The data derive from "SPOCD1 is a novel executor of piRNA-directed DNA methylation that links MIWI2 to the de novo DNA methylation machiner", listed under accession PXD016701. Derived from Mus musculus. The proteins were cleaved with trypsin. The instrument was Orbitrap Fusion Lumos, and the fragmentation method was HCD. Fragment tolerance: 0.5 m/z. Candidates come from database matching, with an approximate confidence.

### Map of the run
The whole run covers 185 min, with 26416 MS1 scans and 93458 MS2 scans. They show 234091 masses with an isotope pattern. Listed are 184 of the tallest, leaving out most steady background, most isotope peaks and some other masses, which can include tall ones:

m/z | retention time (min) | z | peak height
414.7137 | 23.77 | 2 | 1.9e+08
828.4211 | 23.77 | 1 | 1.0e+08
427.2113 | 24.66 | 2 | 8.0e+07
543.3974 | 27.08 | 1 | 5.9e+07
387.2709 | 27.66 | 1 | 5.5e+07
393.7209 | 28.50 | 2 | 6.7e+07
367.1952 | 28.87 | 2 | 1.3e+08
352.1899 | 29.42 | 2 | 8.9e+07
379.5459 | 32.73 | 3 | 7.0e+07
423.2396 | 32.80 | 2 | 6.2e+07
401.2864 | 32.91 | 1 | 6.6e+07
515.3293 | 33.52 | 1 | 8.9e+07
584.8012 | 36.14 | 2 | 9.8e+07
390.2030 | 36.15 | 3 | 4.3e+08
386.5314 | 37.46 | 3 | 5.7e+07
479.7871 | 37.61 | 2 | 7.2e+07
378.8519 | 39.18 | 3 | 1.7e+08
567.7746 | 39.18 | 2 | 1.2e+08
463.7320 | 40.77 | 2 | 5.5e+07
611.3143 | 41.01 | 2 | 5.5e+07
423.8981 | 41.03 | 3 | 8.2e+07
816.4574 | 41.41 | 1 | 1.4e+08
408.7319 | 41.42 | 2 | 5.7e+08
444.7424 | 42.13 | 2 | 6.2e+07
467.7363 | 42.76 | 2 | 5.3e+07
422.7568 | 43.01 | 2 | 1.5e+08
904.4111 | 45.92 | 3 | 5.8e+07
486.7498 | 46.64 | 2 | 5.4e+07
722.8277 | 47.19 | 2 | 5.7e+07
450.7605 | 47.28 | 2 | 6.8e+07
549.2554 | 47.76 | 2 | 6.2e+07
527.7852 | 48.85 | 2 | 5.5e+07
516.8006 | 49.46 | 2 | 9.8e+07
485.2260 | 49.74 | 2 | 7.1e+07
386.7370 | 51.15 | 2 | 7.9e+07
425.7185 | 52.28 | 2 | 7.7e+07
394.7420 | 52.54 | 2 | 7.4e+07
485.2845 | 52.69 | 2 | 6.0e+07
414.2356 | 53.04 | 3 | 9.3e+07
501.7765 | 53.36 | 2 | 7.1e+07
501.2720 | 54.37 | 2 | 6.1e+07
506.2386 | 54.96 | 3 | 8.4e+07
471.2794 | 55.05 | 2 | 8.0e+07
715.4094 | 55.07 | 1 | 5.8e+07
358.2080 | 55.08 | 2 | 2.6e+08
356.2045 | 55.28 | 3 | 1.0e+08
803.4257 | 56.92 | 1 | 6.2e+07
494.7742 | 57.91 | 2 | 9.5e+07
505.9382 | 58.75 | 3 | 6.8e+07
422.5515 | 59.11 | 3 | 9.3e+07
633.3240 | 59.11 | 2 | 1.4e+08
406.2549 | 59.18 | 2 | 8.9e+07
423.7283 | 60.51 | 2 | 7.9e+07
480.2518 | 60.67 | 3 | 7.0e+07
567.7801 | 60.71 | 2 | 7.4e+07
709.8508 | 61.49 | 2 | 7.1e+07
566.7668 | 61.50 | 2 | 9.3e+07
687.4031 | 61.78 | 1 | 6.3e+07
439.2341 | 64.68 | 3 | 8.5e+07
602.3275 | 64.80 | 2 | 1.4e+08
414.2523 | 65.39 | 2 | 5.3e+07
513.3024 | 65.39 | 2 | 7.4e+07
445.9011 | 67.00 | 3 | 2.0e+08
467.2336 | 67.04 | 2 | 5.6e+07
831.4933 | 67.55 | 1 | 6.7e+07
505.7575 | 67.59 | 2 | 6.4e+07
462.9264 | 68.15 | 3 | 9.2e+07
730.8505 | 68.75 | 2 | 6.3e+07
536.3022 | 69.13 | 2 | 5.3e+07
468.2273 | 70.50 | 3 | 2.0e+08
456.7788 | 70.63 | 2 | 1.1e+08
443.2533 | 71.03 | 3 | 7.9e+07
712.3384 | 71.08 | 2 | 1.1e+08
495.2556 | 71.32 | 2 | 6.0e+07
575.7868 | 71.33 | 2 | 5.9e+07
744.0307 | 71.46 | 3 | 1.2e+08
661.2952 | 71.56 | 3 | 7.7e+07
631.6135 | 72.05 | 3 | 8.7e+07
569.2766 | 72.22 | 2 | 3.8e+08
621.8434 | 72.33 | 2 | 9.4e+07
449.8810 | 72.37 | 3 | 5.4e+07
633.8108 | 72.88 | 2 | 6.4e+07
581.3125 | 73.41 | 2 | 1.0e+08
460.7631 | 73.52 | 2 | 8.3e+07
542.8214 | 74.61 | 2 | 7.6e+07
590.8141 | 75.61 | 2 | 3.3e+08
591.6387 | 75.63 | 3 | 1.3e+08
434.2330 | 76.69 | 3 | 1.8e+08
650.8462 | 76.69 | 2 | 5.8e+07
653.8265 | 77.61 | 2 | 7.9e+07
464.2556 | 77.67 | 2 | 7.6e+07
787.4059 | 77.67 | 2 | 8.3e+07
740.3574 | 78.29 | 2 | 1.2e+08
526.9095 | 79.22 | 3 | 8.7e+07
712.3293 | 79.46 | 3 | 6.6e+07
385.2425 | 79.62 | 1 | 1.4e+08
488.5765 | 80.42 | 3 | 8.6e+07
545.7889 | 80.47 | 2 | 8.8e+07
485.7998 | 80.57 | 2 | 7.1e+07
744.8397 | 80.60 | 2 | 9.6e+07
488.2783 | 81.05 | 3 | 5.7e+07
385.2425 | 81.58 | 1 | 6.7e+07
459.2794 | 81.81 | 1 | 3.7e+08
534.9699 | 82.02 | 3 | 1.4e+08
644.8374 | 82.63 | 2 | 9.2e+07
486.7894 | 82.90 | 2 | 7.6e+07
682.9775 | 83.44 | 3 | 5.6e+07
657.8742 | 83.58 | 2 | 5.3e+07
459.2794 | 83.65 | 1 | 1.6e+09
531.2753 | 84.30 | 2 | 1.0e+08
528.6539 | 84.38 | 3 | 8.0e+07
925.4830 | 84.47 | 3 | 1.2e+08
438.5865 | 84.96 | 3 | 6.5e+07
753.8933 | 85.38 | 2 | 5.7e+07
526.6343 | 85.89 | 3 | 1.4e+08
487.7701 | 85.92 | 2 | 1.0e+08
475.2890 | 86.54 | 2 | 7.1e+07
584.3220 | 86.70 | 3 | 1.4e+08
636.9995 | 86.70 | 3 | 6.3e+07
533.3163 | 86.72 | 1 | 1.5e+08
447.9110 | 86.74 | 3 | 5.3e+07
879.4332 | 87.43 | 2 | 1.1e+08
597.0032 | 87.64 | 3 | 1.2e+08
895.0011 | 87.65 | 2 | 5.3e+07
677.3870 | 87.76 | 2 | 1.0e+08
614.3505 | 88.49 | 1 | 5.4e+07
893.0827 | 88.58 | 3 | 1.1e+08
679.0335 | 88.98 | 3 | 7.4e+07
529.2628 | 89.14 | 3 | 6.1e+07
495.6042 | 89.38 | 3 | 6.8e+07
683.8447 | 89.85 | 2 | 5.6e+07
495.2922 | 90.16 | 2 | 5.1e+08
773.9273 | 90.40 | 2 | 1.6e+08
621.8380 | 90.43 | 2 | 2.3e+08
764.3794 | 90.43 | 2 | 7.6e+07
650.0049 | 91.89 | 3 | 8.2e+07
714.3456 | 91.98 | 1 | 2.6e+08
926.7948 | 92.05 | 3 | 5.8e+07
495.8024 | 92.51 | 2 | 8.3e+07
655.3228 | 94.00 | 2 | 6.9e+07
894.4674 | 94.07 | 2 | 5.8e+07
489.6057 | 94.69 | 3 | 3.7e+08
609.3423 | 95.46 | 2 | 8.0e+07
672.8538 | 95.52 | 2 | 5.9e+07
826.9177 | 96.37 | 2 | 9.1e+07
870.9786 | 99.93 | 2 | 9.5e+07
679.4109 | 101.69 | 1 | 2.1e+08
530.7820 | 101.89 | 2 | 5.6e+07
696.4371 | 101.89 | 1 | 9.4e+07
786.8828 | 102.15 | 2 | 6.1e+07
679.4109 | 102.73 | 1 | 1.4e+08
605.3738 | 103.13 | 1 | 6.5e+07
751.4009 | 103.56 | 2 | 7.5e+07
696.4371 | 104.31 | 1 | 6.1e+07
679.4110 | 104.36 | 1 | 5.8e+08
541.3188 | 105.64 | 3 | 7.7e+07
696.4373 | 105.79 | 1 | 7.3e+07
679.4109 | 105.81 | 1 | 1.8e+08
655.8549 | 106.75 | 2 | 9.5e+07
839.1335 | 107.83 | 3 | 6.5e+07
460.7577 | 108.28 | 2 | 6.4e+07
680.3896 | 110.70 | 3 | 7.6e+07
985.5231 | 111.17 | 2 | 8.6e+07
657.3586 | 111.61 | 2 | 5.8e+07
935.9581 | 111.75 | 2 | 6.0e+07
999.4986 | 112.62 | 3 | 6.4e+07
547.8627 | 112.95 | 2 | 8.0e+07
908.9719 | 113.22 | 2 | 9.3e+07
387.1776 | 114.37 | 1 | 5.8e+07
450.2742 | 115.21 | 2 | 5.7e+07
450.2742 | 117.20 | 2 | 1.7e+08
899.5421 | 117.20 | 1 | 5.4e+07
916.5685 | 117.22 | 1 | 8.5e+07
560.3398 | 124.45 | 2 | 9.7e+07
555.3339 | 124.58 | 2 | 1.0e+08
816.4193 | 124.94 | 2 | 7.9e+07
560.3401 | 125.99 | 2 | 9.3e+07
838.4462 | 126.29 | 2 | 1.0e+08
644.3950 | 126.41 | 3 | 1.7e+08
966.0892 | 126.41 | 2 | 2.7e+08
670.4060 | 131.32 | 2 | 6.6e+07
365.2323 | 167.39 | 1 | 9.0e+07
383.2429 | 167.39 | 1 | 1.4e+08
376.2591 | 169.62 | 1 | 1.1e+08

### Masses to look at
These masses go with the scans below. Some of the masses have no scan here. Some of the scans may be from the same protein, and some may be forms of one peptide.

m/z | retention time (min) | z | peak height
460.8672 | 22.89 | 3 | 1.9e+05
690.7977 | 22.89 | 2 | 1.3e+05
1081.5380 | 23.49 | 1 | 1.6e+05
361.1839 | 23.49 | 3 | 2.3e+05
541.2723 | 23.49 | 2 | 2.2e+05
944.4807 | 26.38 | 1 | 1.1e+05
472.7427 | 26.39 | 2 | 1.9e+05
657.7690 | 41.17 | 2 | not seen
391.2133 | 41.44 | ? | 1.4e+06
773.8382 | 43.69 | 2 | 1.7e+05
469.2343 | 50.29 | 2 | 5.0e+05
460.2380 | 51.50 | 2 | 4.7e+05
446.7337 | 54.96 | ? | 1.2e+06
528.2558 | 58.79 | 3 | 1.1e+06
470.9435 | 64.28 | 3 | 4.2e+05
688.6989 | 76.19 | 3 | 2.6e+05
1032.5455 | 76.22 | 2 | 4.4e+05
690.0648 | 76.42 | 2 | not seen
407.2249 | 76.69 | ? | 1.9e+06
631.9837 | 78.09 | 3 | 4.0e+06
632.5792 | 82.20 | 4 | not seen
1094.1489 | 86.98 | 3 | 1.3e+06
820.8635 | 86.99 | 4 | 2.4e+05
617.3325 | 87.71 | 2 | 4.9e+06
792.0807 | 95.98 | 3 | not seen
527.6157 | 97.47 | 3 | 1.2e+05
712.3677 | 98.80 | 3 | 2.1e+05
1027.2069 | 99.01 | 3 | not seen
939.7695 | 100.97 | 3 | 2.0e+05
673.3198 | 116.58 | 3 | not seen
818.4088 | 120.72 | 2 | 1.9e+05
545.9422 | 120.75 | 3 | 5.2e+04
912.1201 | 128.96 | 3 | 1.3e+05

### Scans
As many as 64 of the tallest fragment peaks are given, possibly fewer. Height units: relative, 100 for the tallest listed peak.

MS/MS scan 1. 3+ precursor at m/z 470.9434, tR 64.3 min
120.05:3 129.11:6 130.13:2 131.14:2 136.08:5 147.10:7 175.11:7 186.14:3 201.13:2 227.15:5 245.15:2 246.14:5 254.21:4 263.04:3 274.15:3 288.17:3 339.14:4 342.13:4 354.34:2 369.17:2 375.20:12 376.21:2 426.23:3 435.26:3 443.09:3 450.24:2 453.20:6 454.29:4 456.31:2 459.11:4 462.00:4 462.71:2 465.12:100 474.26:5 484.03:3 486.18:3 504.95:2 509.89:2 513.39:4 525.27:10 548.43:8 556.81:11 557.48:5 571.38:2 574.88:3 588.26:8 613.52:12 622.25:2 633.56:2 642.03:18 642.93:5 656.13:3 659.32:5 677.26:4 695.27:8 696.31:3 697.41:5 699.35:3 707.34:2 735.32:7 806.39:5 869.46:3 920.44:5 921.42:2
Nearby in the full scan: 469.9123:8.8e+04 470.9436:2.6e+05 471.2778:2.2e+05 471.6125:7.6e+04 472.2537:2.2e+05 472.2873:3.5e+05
Assigned peaks: 175.11 -> y1, 186.14 -> b2, 274.15 -> y2, 369.17 -> b4-NH3, 375.20 -> y3, 376.21 -> y3 M+1, 435.26 -> y8²⁺, 465.12 -> prec-H2O³⁺, 474.26 -> y4, 513.39 -> y9²⁺, 525.27 -> b5-NH3, 556.81 -> y10²⁺, 588.26 -> y5, 613.52 -> y11²⁺, 642.03 -> y12²⁺, 659.32 -> y6, 869.46 -> y8
Match: QGLSRPLANVTVR, 99%
From: Cytoskeleton-associated protein 2 (Ckap2, Q3V1H1)

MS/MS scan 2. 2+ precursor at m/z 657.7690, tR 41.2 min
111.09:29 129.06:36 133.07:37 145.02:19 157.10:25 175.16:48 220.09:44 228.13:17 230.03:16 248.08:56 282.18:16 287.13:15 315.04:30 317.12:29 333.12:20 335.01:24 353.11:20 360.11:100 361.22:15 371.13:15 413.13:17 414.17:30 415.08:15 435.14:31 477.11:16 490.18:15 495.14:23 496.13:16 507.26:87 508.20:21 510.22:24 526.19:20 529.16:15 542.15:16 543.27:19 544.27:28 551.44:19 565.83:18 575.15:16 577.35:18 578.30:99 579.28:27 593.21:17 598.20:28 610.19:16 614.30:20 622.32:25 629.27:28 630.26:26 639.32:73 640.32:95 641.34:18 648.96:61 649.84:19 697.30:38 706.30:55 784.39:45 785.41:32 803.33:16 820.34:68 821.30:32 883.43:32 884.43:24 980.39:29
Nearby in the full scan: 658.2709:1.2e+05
Assigned peaks: 133.07 -> a1, 157.10 -> y1-H2O, 175.16 -> y1, 220.09 -> a2, 230.03 -> b2-H2O, 248.08 -> b2, 317.12 -> b3-H2O, 335.01 -> b3, 360.11 -> y3, 361.22 -> y3 M+1, 477.11 -> b4-H2O, 490.18 -> y4-NH3, 495.14 -> b4, 507.26 -> y4, 508.20 -> y4 M+1, 578.30 -> y5, 579.28 -> y5 M+1, 648.96 -> prec-H2O²⁺, 706.30 -> y6, 803.33 -> y7-NH3, 820.34 -> y7, 821.30 -> y7 M+1, 980.39 -> y8
Match: C[Carbamidomethyl]SSC[Carbamidomethyl]NQAFGQR, 99%
From: Zinc finger protein 575 (Znf575, Q3TXZ1)

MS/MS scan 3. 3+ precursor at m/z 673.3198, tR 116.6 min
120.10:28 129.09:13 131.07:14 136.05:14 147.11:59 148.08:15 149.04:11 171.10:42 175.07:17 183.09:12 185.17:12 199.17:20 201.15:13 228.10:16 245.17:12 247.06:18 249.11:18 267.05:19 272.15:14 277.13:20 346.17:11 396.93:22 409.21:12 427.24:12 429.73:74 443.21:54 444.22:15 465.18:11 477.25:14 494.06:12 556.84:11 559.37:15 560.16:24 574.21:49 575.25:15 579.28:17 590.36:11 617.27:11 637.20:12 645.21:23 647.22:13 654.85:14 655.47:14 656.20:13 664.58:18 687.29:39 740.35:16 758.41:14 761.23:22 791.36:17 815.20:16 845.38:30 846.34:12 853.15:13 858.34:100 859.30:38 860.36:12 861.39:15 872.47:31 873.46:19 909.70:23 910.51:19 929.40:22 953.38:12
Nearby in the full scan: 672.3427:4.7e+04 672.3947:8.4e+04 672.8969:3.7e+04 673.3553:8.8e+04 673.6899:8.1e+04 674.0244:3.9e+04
Assigned peaks: 120.10 -> imm(F), 175.07 -> y1, 267.05 -> a2, 272.15 -> y2, 277.13 -> b2-H2O, 443.21 -> y4, 444.22 -> y4 M+1, 574.21 -> y5, 575.25 -> y5 M+1, 687.29 -> y6, 740.35 -> y7-H2O, 758.41 -> y7, 761.23 -> y15²⁺, 815.20 -> b7, 845.38 -> y8, 846.34 -> y8 M+1
Match: FFDSFGNLSSASAIMGNPR, 99%
From: Hemoglobin subunit epsilon-Y2 (Hbb-y, P02104) (or a close relative)

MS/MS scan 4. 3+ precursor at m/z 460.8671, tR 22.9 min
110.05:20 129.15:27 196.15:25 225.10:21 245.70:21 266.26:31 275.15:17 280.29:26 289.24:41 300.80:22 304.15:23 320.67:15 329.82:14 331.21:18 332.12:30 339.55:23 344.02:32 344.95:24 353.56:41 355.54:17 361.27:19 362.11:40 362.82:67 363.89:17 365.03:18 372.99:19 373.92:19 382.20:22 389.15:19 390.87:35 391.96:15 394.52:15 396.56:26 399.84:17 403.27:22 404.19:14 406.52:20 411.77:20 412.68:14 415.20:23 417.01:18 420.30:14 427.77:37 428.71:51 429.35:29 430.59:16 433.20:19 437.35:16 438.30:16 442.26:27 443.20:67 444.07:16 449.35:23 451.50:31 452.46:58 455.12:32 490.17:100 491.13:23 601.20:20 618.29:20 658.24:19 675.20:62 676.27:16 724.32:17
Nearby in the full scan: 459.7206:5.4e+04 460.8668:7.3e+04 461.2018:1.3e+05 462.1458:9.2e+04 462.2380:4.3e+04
Assigned peaks: 110.05 -> imm(H), 225.10 -> b2, 245.70 -> b4²⁺ or y4²⁺, 289.24 -> b5²⁺, 304.15 -> y2, 353.56 -> b6²⁺, 362.11 -> b3, 382.20 -> b7²⁺, 415.20 -> y3-H2O, 433.20 -> y3, 455.12 -> prec-H2O³⁺, 490.17 -> y4 or b4, 601.20 -> y5-NH3, 618.29 -> y5, 675.20 -> y6, 676.27 -> y6 M+1
Match: SHHQSEGQGERE, 99%
From: Zinc finger protein 575 (Znf575, Q3TXZ1)

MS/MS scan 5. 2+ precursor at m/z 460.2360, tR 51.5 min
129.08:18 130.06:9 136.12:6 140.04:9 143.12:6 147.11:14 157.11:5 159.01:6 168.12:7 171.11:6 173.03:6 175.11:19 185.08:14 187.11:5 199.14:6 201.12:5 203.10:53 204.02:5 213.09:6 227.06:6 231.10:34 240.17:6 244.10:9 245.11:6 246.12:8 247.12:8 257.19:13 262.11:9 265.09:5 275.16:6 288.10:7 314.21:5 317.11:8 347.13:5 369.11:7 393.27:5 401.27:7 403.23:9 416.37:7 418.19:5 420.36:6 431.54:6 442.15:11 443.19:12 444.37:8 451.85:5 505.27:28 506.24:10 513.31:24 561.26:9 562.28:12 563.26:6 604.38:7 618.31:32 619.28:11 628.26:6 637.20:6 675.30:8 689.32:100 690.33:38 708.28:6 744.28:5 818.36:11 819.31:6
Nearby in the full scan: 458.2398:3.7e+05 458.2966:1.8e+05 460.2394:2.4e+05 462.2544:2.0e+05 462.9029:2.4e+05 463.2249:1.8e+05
Assigned peaks: 157.11 -> y1-H2O, 175.11 -> y1, 203.10 -> a2, 213.09 -> b2-H2O, 231.10 -> b2, 288.10 -> y2, 401.27 -> y3, 561.26 -> y4, 618.31 -> y5, 619.28 -> y5 M+1, 689.32 -> y6, 690.33 -> y6 M+1, 818.36 -> y7, 819.31 -> y7 M+1
Match: TEAGC[Carbamidomethyl]IIR, 99%
From: Cytoskeleton-associated protein 2 (Ckap2, Q3V1H1)

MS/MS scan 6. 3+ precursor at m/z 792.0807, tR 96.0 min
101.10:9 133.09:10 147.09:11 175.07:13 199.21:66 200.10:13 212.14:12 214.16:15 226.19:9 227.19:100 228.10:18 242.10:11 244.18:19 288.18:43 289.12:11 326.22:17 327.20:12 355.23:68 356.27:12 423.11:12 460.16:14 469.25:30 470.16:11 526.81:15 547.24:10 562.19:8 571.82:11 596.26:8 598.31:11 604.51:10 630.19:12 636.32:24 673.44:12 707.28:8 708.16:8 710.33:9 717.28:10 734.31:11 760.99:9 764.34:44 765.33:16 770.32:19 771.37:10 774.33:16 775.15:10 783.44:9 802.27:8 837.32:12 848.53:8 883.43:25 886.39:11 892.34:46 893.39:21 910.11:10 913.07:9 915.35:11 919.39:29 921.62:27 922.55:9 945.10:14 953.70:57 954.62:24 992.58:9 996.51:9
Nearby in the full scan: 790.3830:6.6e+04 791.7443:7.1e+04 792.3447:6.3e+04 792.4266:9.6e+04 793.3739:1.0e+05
Assigned peaks: 175.07 -> y1, 199.21 -> a2, 227.19 -> b2, 288.18 -> y2, 326.22 -> b3, 460.16 -> y4, 526.81 -> y9²⁺, 547.24 -> y5, 707.28 -> y6, 760.99 -> y13²⁺, 764.34 -> y7, 765.33 -> y7 M+1, 892.34 -> y8, 893.39 -> y8 M+1, 919.39 -> y16²⁺
Match: IIVPNKTSLELLC[Carbamidomethyl]QGC[Carbamidomethyl]SGDIR at M+1, 99%
From: Cell cycle checkpoint protein RAD17 (Rad17, Q6NXW6)

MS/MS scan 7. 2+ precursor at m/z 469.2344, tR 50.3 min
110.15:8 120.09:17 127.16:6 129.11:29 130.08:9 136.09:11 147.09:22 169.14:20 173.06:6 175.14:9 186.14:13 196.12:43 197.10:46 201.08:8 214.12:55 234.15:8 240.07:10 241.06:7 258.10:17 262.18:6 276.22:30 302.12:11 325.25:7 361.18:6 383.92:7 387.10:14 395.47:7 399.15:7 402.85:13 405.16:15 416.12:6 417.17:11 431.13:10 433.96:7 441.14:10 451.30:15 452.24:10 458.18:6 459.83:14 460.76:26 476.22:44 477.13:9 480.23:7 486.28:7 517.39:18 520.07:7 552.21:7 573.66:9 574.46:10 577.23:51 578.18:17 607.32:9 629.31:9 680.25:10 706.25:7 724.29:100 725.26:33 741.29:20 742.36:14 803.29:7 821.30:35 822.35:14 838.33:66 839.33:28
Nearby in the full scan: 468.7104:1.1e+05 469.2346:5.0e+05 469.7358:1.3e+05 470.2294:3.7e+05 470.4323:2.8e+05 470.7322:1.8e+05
Assigned peaks: 120.09 -> imm(F), 129.11 -> y1-H2O, 147.09 -> y1, 186.14 -> a2, 196.12 -> b2-H2O, 197.10 -> b2-NH3, 214.12 -> b2, 258.10 -> y2-H2O, 276.22 -> y2, 361.18 -> b3, 405.16 -> y3, 458.18 -> y4-H2O, 476.22 -> y4, 477.13 -> y4 M+1, 577.23 -> y5, 578.18 -> y5 M+1, 706.25 -> y6-H2O, 724.29 -> y6, 725.26 -> y6 M+1, 821.30 -> y7-NH3, 822.35 -> y7-NH3 M+1, 838.33 -> y7, 839.33 -> y7 M+1
Match: VNFTAEEK, 99%
From: Hemoglobin subunit epsilon-Y2 (Hbb-y, P02104) (or a close relative)

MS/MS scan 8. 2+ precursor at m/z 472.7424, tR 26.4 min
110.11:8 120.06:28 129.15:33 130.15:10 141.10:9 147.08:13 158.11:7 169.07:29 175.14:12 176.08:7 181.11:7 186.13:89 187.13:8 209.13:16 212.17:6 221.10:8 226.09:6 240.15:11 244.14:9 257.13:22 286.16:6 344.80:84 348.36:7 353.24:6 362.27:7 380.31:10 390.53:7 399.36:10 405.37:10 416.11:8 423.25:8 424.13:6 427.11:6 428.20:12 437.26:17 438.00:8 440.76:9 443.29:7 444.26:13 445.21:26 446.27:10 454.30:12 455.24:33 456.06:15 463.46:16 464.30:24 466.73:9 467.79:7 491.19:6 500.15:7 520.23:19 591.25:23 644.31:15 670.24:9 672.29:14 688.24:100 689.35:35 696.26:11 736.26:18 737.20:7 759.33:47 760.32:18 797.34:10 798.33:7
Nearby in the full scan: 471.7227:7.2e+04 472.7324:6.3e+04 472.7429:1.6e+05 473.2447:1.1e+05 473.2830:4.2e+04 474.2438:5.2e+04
Assigned peaks: 129.15 -> y1-H2O, 147.08 -> y1, 158.11 -> a2, 169.07 -> b2-NH3, 186.13 -> b2, 240.15 -> b3-NH3, 257.13 -> b3, 344.80 -> y7²⁺, 362.27 -> y3, 380.31 -> y8²⁺, 444.26 -> y9²⁺, 445.21 -> y4-H2O, 446.27 -> y4-H2O M+1, 520.23 -> y5, 591.25 -> y6, 688.24 -> y7, 689.35 -> y7 M+1, 759.33 -> y8, 760.32 -> y8 M+1, 798.33 -> b9
Match: GQAPAGTQSK, 99%
From: Protein transport protein Sec16A (Sec16a, E9QAT4)

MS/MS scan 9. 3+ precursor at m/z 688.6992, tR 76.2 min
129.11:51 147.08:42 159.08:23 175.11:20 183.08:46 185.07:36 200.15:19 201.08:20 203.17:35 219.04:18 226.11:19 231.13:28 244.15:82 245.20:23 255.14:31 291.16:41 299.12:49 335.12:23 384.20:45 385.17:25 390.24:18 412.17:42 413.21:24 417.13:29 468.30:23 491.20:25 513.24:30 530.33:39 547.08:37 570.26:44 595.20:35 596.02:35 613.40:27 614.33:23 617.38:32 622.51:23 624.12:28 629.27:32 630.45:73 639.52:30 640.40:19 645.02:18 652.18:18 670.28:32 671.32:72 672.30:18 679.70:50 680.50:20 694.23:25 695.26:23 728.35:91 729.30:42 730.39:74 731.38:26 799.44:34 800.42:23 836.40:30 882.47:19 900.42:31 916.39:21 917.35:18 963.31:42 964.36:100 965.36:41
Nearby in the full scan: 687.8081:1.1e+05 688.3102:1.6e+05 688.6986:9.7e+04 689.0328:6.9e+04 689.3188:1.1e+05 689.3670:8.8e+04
Assigned peaks: 159.08 -> b2 or y3²⁺, 175.11 -> y1, 384.20 -> b5, 513.24 -> y5, 570.26 -> y6, 595.20 -> b8-H2O, 652.18 -> b9-H2O, 670.28 -> b9, 671.32 -> y7, 672.30 -> y7 M+1, 728.35 -> y8, 729.30 -> y8 M+1, 799.44 -> y9, 882.47 -> y10-H2O, 900.42 -> y10
Match: ASPAGTAGGPVAGVATAGTGPVAAR, 90%
From: Transcription initiation factor TFIID subunit 10 (Taf10, Q8K0H5)

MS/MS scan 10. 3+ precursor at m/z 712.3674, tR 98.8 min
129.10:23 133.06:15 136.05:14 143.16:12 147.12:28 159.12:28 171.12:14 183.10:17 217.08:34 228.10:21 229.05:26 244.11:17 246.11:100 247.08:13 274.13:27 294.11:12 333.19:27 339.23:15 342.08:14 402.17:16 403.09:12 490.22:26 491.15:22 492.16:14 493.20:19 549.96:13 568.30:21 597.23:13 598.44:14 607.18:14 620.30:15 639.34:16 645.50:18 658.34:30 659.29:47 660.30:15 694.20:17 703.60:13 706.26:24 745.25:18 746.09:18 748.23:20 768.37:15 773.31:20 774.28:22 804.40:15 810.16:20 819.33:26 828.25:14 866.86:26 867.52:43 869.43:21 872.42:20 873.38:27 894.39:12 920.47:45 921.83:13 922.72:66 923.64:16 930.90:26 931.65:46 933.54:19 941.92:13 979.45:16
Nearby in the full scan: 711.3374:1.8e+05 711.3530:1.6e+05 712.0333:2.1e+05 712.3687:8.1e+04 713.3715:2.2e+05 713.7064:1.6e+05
Assigned peaks: 129.10 -> y1-H2O, 133.06 -> a1, 147.12 -> y1, 159.12 -> imm(W), 246.11 -> a2, 274.13 -> b2, 333.19 -> y2, 402.17 -> b3, 706.26 -> prec-H2O³⁺, 745.25 -> b13²⁺ or y13²⁺, 804.40 -> y7, 810.16 -> y14²⁺, 930.90 -> y16²⁺, 933.54 -> y8
Match: C[Carbamidomethyl]LQNESLIDKESASLLWK at M+1, 98%
From: Protein transport protein Sec16A (Sec16a, E9QAT4)

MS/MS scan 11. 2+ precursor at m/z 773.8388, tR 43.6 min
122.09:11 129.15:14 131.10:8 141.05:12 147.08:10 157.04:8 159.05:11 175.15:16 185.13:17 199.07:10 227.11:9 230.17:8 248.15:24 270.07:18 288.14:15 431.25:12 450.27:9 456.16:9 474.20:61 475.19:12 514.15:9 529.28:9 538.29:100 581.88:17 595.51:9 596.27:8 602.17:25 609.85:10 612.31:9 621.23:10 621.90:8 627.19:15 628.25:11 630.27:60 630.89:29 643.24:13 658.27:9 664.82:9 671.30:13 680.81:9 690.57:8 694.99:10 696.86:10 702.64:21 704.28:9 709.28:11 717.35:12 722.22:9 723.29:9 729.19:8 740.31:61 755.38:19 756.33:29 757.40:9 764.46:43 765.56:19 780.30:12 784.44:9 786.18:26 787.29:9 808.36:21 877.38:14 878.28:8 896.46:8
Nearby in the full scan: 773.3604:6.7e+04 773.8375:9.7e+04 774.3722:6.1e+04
Assigned peaks: 129.15 -> y1-H2O, 131.10 -> a2, 141.05 -> b2-H2O, 147.08 -> y1, 159.05 -> b2, 230.17 -> y2-H2O, 248.15 -> y2, 270.07 -> b3-H2O, 288.14 -> b3, 474.20 -> y4, 475.19 -> y4 M+1, 538.29 -> y9²⁺, 581.88 -> y10²⁺, 630.27 -> y11²⁺, 694.99 -> y12²⁺, 717.35 -> y6, 764.46 -> prec-H2O²⁺, 877.38 -> y7, 878.28 -> y7 M+1
Match: ASEPSPTC[Carbamidomethyl]QDPETK, 99%
From: Zinc finger protein 575 (Znf575, Q3TXZ1)

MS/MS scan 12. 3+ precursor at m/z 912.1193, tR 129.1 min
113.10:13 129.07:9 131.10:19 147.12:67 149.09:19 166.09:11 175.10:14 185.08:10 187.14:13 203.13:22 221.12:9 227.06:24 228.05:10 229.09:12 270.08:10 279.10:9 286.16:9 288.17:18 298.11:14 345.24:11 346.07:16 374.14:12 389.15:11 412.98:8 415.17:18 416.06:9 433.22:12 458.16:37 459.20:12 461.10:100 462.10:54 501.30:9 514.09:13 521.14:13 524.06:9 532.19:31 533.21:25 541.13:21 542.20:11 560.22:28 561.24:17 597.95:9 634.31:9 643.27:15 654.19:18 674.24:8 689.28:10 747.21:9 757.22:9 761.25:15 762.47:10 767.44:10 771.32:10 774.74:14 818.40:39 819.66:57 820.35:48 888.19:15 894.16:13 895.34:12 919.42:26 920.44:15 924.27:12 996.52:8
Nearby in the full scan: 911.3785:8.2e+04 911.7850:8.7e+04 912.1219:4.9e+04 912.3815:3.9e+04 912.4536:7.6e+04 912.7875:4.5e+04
Assigned peaks: 175.10 -> y1, 270.08 -> b3-H2O or y2-H2O, 288.17 -> y2, 458.16 -> y4, 459.20 -> y4 M+1, 674.24 -> y6, 761.25 -> y7 or a7, 771.32 -> b14²⁺ or b7-H2O, 774.74 -> y14²⁺, 818.40 -> y8, 919.42 -> y9, 920.44 -> y9 M+1
Match: AESIDC[Carbamidomethyl]IVPVTENLLC[Carbamidomethyl]TGSTDGIIR at M+1, 85%
From: WD repeat-containing protein 55 (Wdr55, Q9CX97)

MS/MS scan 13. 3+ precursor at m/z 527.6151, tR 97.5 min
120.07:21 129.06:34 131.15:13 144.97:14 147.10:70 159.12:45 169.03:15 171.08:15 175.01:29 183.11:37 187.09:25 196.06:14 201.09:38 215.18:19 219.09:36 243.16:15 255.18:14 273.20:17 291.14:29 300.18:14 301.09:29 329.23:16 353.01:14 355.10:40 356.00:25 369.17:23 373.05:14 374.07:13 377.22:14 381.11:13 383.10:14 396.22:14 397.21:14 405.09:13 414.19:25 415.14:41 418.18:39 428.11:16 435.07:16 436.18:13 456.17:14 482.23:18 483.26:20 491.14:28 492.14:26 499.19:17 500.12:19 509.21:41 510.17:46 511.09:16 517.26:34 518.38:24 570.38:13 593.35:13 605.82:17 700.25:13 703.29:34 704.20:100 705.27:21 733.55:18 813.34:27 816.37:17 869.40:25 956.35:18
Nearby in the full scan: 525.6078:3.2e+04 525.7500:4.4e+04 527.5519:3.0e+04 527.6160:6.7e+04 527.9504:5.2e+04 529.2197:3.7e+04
Assigned peaks: 147.10 -> a2, 159.12 -> imm(W), 175.01 -> b2 or y1, 383.10 -> b8²⁺, 414.19 -> a5, 418.18 -> y3, 499.19 -> y4-H2O, 517.26 -> y4, 570.38 -> y9²⁺, 605.82 -> y10²⁺, 703.29 -> y5, 704.20 -> y12²⁺ or b13²⁺, 816.37 -> y6
Match: SSPVAHSVLWVWGR, 99%
From: Tetratricopeptide repeat protein 17 (Ttc17, E9PVB5)

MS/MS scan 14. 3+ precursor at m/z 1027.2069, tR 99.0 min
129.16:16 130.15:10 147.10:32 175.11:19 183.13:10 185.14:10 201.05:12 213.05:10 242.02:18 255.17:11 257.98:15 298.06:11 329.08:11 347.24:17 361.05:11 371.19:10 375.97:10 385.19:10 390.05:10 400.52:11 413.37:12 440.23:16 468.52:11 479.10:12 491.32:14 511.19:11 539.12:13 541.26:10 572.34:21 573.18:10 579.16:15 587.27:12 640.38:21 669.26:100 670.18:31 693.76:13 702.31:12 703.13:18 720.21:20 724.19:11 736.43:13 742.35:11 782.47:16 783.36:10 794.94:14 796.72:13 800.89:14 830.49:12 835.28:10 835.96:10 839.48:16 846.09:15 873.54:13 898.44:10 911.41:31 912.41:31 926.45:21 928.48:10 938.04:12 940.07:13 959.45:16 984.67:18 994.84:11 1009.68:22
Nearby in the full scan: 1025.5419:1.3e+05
Assigned peaks: 147.10 -> y1, 175.11 -> a2, 347.24 -> y3, 371.19 -> b4, 572.34 -> y5, 573.18 -> y5 M+1, 669.26 -> y6, 670.18 -> y6 M+1, 702.31 -> b7-H2O, 782.47 -> y7, 783.36 -> y7 M+1, 839.48 -> y8, 898.44 -> y17²⁺, 926.45 -> y9
Match: SDPAVLHPGQALPPTTLSLQESGLPPQEAK at M+1, 90%
From: Protein transport protein Sec16A (Sec16a, E9QAT4)

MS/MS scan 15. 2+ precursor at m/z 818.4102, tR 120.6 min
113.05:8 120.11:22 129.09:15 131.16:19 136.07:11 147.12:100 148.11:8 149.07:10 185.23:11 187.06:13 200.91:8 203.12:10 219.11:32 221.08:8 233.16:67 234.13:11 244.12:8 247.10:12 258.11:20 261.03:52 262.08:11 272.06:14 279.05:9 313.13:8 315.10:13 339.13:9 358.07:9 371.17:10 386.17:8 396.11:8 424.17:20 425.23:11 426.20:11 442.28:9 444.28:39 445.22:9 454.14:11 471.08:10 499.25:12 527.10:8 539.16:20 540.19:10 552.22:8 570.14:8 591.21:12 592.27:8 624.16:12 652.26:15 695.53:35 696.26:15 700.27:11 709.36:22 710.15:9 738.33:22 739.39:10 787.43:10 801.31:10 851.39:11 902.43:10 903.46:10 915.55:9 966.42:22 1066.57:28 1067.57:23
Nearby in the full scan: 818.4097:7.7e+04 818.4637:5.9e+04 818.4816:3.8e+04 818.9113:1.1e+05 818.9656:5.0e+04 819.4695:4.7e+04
Assigned peaks: 129.09 -> y1-H2O, 136.07 -> imm(Y), 147.12 -> y1, 219.11 -> a2, 247.10 -> b2, 444.28 -> y4, 445.22 -> y4 M+1, 591.21 -> y5, 652.26 -> b5-H2O, 695.53 -> y11²⁺, 738.33 -> y6, 739.39 -> y6 M+1, 851.39 -> y7, 966.42 -> y8
Match: FVPYYDLFM[Oxidation]PSLK, 95%
From: Importin-5 (Ipo5, Q8BKC5)

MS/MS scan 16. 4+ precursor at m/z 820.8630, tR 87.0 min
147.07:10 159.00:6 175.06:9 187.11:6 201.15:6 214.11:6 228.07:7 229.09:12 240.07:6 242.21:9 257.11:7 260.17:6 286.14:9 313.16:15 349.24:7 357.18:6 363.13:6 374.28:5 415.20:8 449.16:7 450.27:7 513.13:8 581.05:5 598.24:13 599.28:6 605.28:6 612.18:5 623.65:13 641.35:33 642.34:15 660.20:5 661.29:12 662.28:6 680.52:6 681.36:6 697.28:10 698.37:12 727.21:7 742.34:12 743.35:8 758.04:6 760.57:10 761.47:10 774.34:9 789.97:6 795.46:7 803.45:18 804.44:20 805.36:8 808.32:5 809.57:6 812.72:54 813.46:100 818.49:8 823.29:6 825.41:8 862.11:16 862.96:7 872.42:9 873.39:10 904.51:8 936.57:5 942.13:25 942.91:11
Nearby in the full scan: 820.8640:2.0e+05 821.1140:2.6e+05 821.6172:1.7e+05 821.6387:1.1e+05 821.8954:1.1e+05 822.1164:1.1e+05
Assigned peaks: 175.06 -> y1, 214.11 -> a2, 242.21 -> b2, 313.16 -> b3, 449.16 -> b5-H2O, 450.27 -> b5-NH3, 598.24 -> b6, 599.28 -> b6 M+1, 661.29 -> y5, 662.28 -> y5 M+1, 697.28 -> b7, 774.34 -> y6, 808.32 -> b8-NH3, 813.46 -> y21-H2O³⁺, 818.49 -> y14²⁺, 823.29 -> b15²⁺, 825.41 -> b8, 862.11 -> y15²⁺ or y22³⁺, 873.39 -> y7, 942.13 -> y16²⁺
Match: QLAPGMVQQMQSVC[Carbamidomethyl]SDC[Carbamidomethyl]N[Deamidated]GEGEVINEKDR, 85%
From: DnaJ homolog subfamily A member 2 (Dnaja2, Q9QYJ0)

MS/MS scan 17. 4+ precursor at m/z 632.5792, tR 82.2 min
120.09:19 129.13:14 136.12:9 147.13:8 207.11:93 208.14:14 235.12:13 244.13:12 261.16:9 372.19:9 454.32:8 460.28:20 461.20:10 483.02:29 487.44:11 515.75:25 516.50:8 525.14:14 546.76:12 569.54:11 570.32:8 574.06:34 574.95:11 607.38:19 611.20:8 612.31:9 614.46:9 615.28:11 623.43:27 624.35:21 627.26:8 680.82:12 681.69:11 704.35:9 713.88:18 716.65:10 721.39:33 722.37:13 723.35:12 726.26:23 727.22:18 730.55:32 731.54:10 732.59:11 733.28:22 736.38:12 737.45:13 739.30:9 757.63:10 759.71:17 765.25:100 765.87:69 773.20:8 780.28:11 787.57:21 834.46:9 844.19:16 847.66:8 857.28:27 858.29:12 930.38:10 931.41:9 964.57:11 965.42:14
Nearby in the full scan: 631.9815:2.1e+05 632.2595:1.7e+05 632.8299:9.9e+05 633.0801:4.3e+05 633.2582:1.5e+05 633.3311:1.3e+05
Assigned peaks: 120.09 -> imm(F), 129.13 -> y1-H2O, 147.13 -> y1, 207.11 -> a2, 235.12 -> b2, 261.16 -> y2, 460.28 -> y4, 607.38 -> y5, 704.35 -> y6-NH3, 713.88 -> b20³⁺ or y19³⁺, 721.39 -> y6, 722.37 -> y6 M+1, 757.63 -> y13²⁺, 765.25 -> y21³⁺, 834.46 -> y7, 847.66 -> b16²⁺, 965.42 -> y17²⁺
Match: SFPGPLGKDDTHKVDVINFAQNK, 99%
From: Protein transport protein Sec16A (Sec16a, E9QAT4)

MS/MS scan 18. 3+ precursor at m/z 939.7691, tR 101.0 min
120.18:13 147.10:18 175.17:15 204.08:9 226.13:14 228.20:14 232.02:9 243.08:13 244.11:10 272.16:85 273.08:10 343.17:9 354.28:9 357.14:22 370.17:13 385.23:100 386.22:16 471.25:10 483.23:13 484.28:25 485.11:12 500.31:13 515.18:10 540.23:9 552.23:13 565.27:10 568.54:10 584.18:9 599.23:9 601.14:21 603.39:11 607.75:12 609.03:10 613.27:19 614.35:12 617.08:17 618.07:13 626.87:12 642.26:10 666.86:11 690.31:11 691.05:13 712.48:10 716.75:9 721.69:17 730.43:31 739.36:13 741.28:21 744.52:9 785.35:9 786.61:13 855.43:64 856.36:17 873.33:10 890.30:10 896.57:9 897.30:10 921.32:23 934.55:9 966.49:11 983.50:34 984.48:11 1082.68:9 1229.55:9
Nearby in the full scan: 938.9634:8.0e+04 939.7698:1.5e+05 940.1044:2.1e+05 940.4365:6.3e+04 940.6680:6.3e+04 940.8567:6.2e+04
Assigned peaks: 120.18 -> imm(F), 175.17 -> y1, 204.08 -> a2, 232.02 -> b2, 272.16 -> y2, 385.23 -> y3, 386.22 -> y3 M+1, 484.28 -> y4, 584.18 -> b6-NH3, 601.14 -> b6, 613.27 -> y5, 730.43 -> b13²⁺, 741.28 -> y6, 855.43 -> y7, 856.36 -> y7 M+1, 890.30 -> b8, 966.49 -> y8-NH3, 983.50 -> y8, 984.48 -> y8 M+1, 1082.68 -> y9, 1229.55 -> y10
Match: C[Carbamidomethyl]ASGPQC[Carbamidomethyl]ENVENLEFVQNQEVLPR, 99%
From: Protein transport protein Sec16A (Sec16a, E9QAT4)

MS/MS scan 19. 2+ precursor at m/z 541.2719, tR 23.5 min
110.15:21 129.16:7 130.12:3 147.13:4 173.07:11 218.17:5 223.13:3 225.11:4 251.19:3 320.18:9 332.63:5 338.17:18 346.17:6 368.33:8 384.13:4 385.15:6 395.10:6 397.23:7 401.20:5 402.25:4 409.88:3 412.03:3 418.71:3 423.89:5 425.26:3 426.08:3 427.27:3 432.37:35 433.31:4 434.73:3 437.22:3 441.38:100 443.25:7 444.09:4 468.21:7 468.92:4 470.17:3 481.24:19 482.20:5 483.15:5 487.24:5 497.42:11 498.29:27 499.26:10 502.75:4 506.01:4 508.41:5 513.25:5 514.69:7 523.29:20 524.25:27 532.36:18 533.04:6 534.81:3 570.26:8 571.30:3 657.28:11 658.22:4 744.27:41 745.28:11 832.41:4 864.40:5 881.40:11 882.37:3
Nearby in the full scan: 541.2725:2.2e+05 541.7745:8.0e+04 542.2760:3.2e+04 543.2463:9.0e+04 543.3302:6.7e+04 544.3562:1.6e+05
Assigned peaks: 110.15 -> imm(H), 129.16 -> y1-H2O, 147.13 -> y1, 173.07 -> a2, 218.17 -> y2, 320.18 -> b3-H2O, 338.17 -> b3, 346.17 -> y4, 397.23 -> a4, 425.26 -> b4, 432.37 -> y9-H2O²⁺, 441.38 -> y9²⁺, 532.36 -> prec-H2O²⁺, 570.26 -> y6, 657.28 -> y7, 658.22 -> y7 M+1, 744.27 -> y8, 745.28 -> y8 M+1, 881.40 -> y9, 882.37 -> y9 M+1
Match: SLHSSSHGAAK, 99%
From: Cytoskeleton-associated protein 2 (Ckap2, Q3V1H1)

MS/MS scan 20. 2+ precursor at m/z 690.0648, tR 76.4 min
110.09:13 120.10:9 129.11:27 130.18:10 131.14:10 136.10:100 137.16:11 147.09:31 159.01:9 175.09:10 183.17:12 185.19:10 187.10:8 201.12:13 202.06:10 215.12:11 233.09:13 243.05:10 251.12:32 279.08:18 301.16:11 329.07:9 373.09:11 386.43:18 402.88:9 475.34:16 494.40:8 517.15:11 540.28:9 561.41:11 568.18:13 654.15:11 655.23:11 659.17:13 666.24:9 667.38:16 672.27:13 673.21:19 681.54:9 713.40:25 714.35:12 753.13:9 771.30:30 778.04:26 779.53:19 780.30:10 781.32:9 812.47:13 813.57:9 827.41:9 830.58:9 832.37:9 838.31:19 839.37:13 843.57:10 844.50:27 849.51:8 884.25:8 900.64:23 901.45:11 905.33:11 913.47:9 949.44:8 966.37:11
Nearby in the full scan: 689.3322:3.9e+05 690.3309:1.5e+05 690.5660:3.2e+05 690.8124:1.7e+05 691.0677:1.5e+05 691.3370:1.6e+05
Assigned peaks: no assignments
Match: unknown

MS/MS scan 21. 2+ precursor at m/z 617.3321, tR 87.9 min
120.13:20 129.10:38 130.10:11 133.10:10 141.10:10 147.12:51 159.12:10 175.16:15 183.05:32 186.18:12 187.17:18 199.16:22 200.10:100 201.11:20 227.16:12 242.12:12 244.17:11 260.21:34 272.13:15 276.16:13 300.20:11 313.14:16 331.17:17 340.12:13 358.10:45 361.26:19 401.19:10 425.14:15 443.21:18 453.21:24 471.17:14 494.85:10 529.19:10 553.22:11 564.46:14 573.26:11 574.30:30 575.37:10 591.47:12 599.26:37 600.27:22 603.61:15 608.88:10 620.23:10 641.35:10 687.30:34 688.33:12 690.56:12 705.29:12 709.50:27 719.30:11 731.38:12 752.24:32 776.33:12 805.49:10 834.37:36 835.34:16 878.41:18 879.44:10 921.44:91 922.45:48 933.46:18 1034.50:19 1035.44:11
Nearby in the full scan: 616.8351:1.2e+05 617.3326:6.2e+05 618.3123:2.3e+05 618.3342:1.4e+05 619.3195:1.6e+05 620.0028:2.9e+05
Assigned peaks: 120.13 -> imm(F), 175.16 -> y1, 183.05 -> b2-NH3, 200.10 -> b2, 313.14 -> b3, 331.17 -> y3, 529.19 -> b5-H2O, 574.30 -> y5, 575.37 -> y5 M+1, 687.30 -> y6, 688.33 -> y6 M+1, 834.37 -> y7, 835.34 -> y7 M+1, 921.44 -> y8, 922.45 -> y8 M+1, 1034.50 -> y9, 1035.44 -> y9 M+1
Match: AQISFIQDVGR, 99%
From: Cell cycle checkpoint protein RAD17 (Rad17, Q6NXW6)

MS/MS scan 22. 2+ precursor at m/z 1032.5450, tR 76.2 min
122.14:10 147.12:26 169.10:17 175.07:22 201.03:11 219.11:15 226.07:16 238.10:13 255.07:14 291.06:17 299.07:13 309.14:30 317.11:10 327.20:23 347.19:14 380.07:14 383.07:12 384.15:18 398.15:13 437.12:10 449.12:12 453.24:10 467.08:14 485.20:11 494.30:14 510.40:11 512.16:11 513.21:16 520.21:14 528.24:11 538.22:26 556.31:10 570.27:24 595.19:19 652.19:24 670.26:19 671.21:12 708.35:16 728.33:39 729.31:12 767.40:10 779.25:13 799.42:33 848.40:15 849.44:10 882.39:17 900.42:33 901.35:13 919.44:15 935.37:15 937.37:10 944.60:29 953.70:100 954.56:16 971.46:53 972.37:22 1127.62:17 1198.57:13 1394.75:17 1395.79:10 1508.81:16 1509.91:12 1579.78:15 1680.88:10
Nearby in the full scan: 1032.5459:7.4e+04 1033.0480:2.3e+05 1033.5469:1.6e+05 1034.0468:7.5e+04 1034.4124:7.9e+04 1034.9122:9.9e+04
The same neutral mass as scan 9, in a different charge state and at about the same time. Shared peaks include that scan's b5, b9, y1, y5, y6, y8, y9 and y10.
Assigned peaks: 175.07 -> y1, 238.10 -> b3-H2O, 299.07 -> a4 or y3-H2O, 309.14 -> b4-H2O, 317.11 -> y3, 327.20 -> b4, 384.15 -> b5, 398.15 -> y4-H2O, 485.20 -> b6, 513.21 -> y5, 528.24 -> a7, 538.22 -> b7-H2O, 556.31 -> b7, 570.27 -> y6, 595.19 -> b8-H2O, 652.19 -> b9-H2O, 670.26 -> b9, 728.33 -> y8, 729.31 -> y8 M+1, 767.40 -> b10, 799.42 -> y9, 848.40 -> b11-H2O, 849.44 -> b11-H2O M+1, 882.39 -> y10-H2O, 900.42 -> y10, 901.35 -> y10 M+1, 919.44 -> b12-H2O, 937.37 -> b12, 944.60 -> y23-H2O²⁺, 953.70 -> y23²⁺, 971.46 -> y11, 972.37 -> y11 M+1, 1127.62 -> y13, 1198.57 -> y14, 1394.75 -> y16, 1395.79 -> y16 M+1, 1508.81 -> y18, 1509.91 -> y18 M+1, 1579.78 -> y19, 1680.88 -> y20
Match: ASPAGTAGGPVAGVATAGTGPVAAR, 99%
From: Transcription initiation factor TFIID subunit 10 (Taf10, Q8K0H5)

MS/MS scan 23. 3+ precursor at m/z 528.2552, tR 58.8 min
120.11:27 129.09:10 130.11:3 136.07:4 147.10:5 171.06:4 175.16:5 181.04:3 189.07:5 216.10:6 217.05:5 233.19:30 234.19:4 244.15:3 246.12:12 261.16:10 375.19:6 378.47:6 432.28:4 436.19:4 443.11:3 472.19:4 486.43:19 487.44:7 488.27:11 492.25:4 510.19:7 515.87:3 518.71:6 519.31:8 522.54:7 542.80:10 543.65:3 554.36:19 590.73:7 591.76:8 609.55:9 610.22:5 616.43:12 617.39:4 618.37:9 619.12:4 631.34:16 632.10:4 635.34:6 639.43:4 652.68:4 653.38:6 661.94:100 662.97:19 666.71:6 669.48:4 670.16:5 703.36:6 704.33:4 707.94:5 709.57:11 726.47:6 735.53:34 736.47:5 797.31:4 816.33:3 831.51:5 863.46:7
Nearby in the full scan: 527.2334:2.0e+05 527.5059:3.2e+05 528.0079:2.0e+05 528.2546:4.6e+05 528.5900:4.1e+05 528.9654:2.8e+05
Assigned peaks: 120.11 -> imm(F), 175.16 -> y1, 233.19 -> a2, 246.12 -> y2, 261.16 -> b2, 375.19 -> y3, 488.27 -> y4, 554.36 -> y9²⁺, 616.43 -> y5, 617.39 -> y5 M+1, 618.37 -> y10²⁺, 661.94 -> y11²⁺, 669.48 -> b11²⁺, 735.53 -> y12²⁺, 863.46 -> y7
Match: LFSQDEC[Carbamidomethyl]SKIEAR, 99%
From: RNA demethylase ALKBH5 (Alkbh5, Q3TSG4)

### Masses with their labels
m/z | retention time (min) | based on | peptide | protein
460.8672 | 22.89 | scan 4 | SHHQSEGQGERE | Znf575
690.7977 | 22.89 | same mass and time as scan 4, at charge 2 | SHHQSEGQGERE | Znf575
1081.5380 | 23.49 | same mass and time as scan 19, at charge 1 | SLHSSSHGAAK | Ckap2
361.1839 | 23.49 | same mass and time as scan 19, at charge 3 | SLHSSSHGAAK | Ckap2
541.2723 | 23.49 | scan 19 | SLHSSSHGAAK | Ckap2
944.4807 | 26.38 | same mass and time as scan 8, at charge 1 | GQAPAGTQSK | Sec16a
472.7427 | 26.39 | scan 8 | GQAPAGTQSK | Sec16a
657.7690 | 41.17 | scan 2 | C[Carbamidomethyl]SSC[Carbamidomethyl]NQAFGQR | Znf575
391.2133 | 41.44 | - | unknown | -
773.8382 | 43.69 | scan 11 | ASEPSPTC[Carbamidomethyl]QDPETK | Znf575
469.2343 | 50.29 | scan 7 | VNFTAEEK | Hbb-y (or a close relative)
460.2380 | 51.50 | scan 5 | TEAGC[Carbamidomethyl]IIR | Ckap2
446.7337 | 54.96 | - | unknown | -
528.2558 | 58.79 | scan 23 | LFSQDEC[Carbamidomethyl]SKIEAR | Alkbh5
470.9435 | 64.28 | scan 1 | QGLSRPLANVTVR | Ckap2
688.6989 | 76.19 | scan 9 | ASPAGTAGGPVAGVATAGTGPVAAR | Taf10
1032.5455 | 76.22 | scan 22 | ASPAGTAGGPVAGVATAGTGPVAAR | Taf10
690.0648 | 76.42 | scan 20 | unknown | -
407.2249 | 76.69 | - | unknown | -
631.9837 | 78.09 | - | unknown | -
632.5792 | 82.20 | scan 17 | SFPGPLGKDDTHKVDVINFAQNK | Sec16a
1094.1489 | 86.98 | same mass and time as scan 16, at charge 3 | QLAPGMVQQMQSVC[Carbamidomethyl]SDC[Carbamidomethyl]N[Deamidated]GEGEVINEKDR | Dnaja2
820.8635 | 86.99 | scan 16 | QLAPGMVQQMQSVC[Carbamidomethyl]SDC[Carbamidomethyl]N[Deamidated]GEGEVINEKDR | Dnaja2
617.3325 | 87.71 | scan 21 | AQISFIQDVGR | Rad17
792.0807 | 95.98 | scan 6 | IIVPNKTSLELLC[Carbamidomethyl]QGC[Carbamidomethyl]SGDIR at M+1 | Rad17
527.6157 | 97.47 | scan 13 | SSPVAHSVLWVWGR | Ttc17
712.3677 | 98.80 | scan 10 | C[Carbamidomethyl]LQNESLIDKESASLLWK at M+1 | Sec16a
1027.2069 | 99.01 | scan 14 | SDPAVLHPGQALPPTTLSLQESGLPPQEAK at M+1 | Sec16a
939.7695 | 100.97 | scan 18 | C[Carbamidomethyl]ASGPQC[Carbamidomethyl]ENVENLEFVQNQEVLPR | Sec16a
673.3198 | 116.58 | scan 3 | FFDSFGNLSSASAIMGNPR | Hbb-y (or a close relative)
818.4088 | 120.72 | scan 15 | FVPYYDLFM[Oxidation]PSLK | Ipo5
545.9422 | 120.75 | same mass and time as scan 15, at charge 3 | FVPYYDLFM[Oxidation]PSLK | Ipo5
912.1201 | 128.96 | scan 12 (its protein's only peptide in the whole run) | AESIDC[Carbamidomethyl]IVPVTENLLC[Carbamidomethyl]TGSTDGIIR at M+1 | Wdr55 (rests on one peptide)

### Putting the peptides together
- Scans 1, 5 and 19: 3 peptides of Cytoskeleton-associated protein 2 (Ckap2, Q3V1H1). These scans cover residues 256-279 and 566-573 of its 664 residues.
- Scans 2, 4 and 11: 3 peptides of Zinc finger protein 575 (Znf575, Q3TXZ1). These scans cover residues 12-25, 209-219 and 228-239 of its 239 residues.
- Scans 3 and 7: 2 peptides of Hemoglobin subunit epsilon-Y2 (Hbb-y, P02104). These scans cover residues 2-9 and 42-60 of its 147 residues.
- Scans 6 and 21: 2 peptides of Cell cycle checkpoint protein RAD17 (Rad17, Q6NXW6). These scans cover residues 313-333 and 574-584 of its 688 residues.
- Scans 8, 10, 14, 17 and 18: 5 peptides of Protein transport protein Sec16A (Sec16a, E9QAT4). These scans cover residues 465-488, 1511-1533, 1537-1554, 2013-2042 and 2267-2276 of its 2357 residues.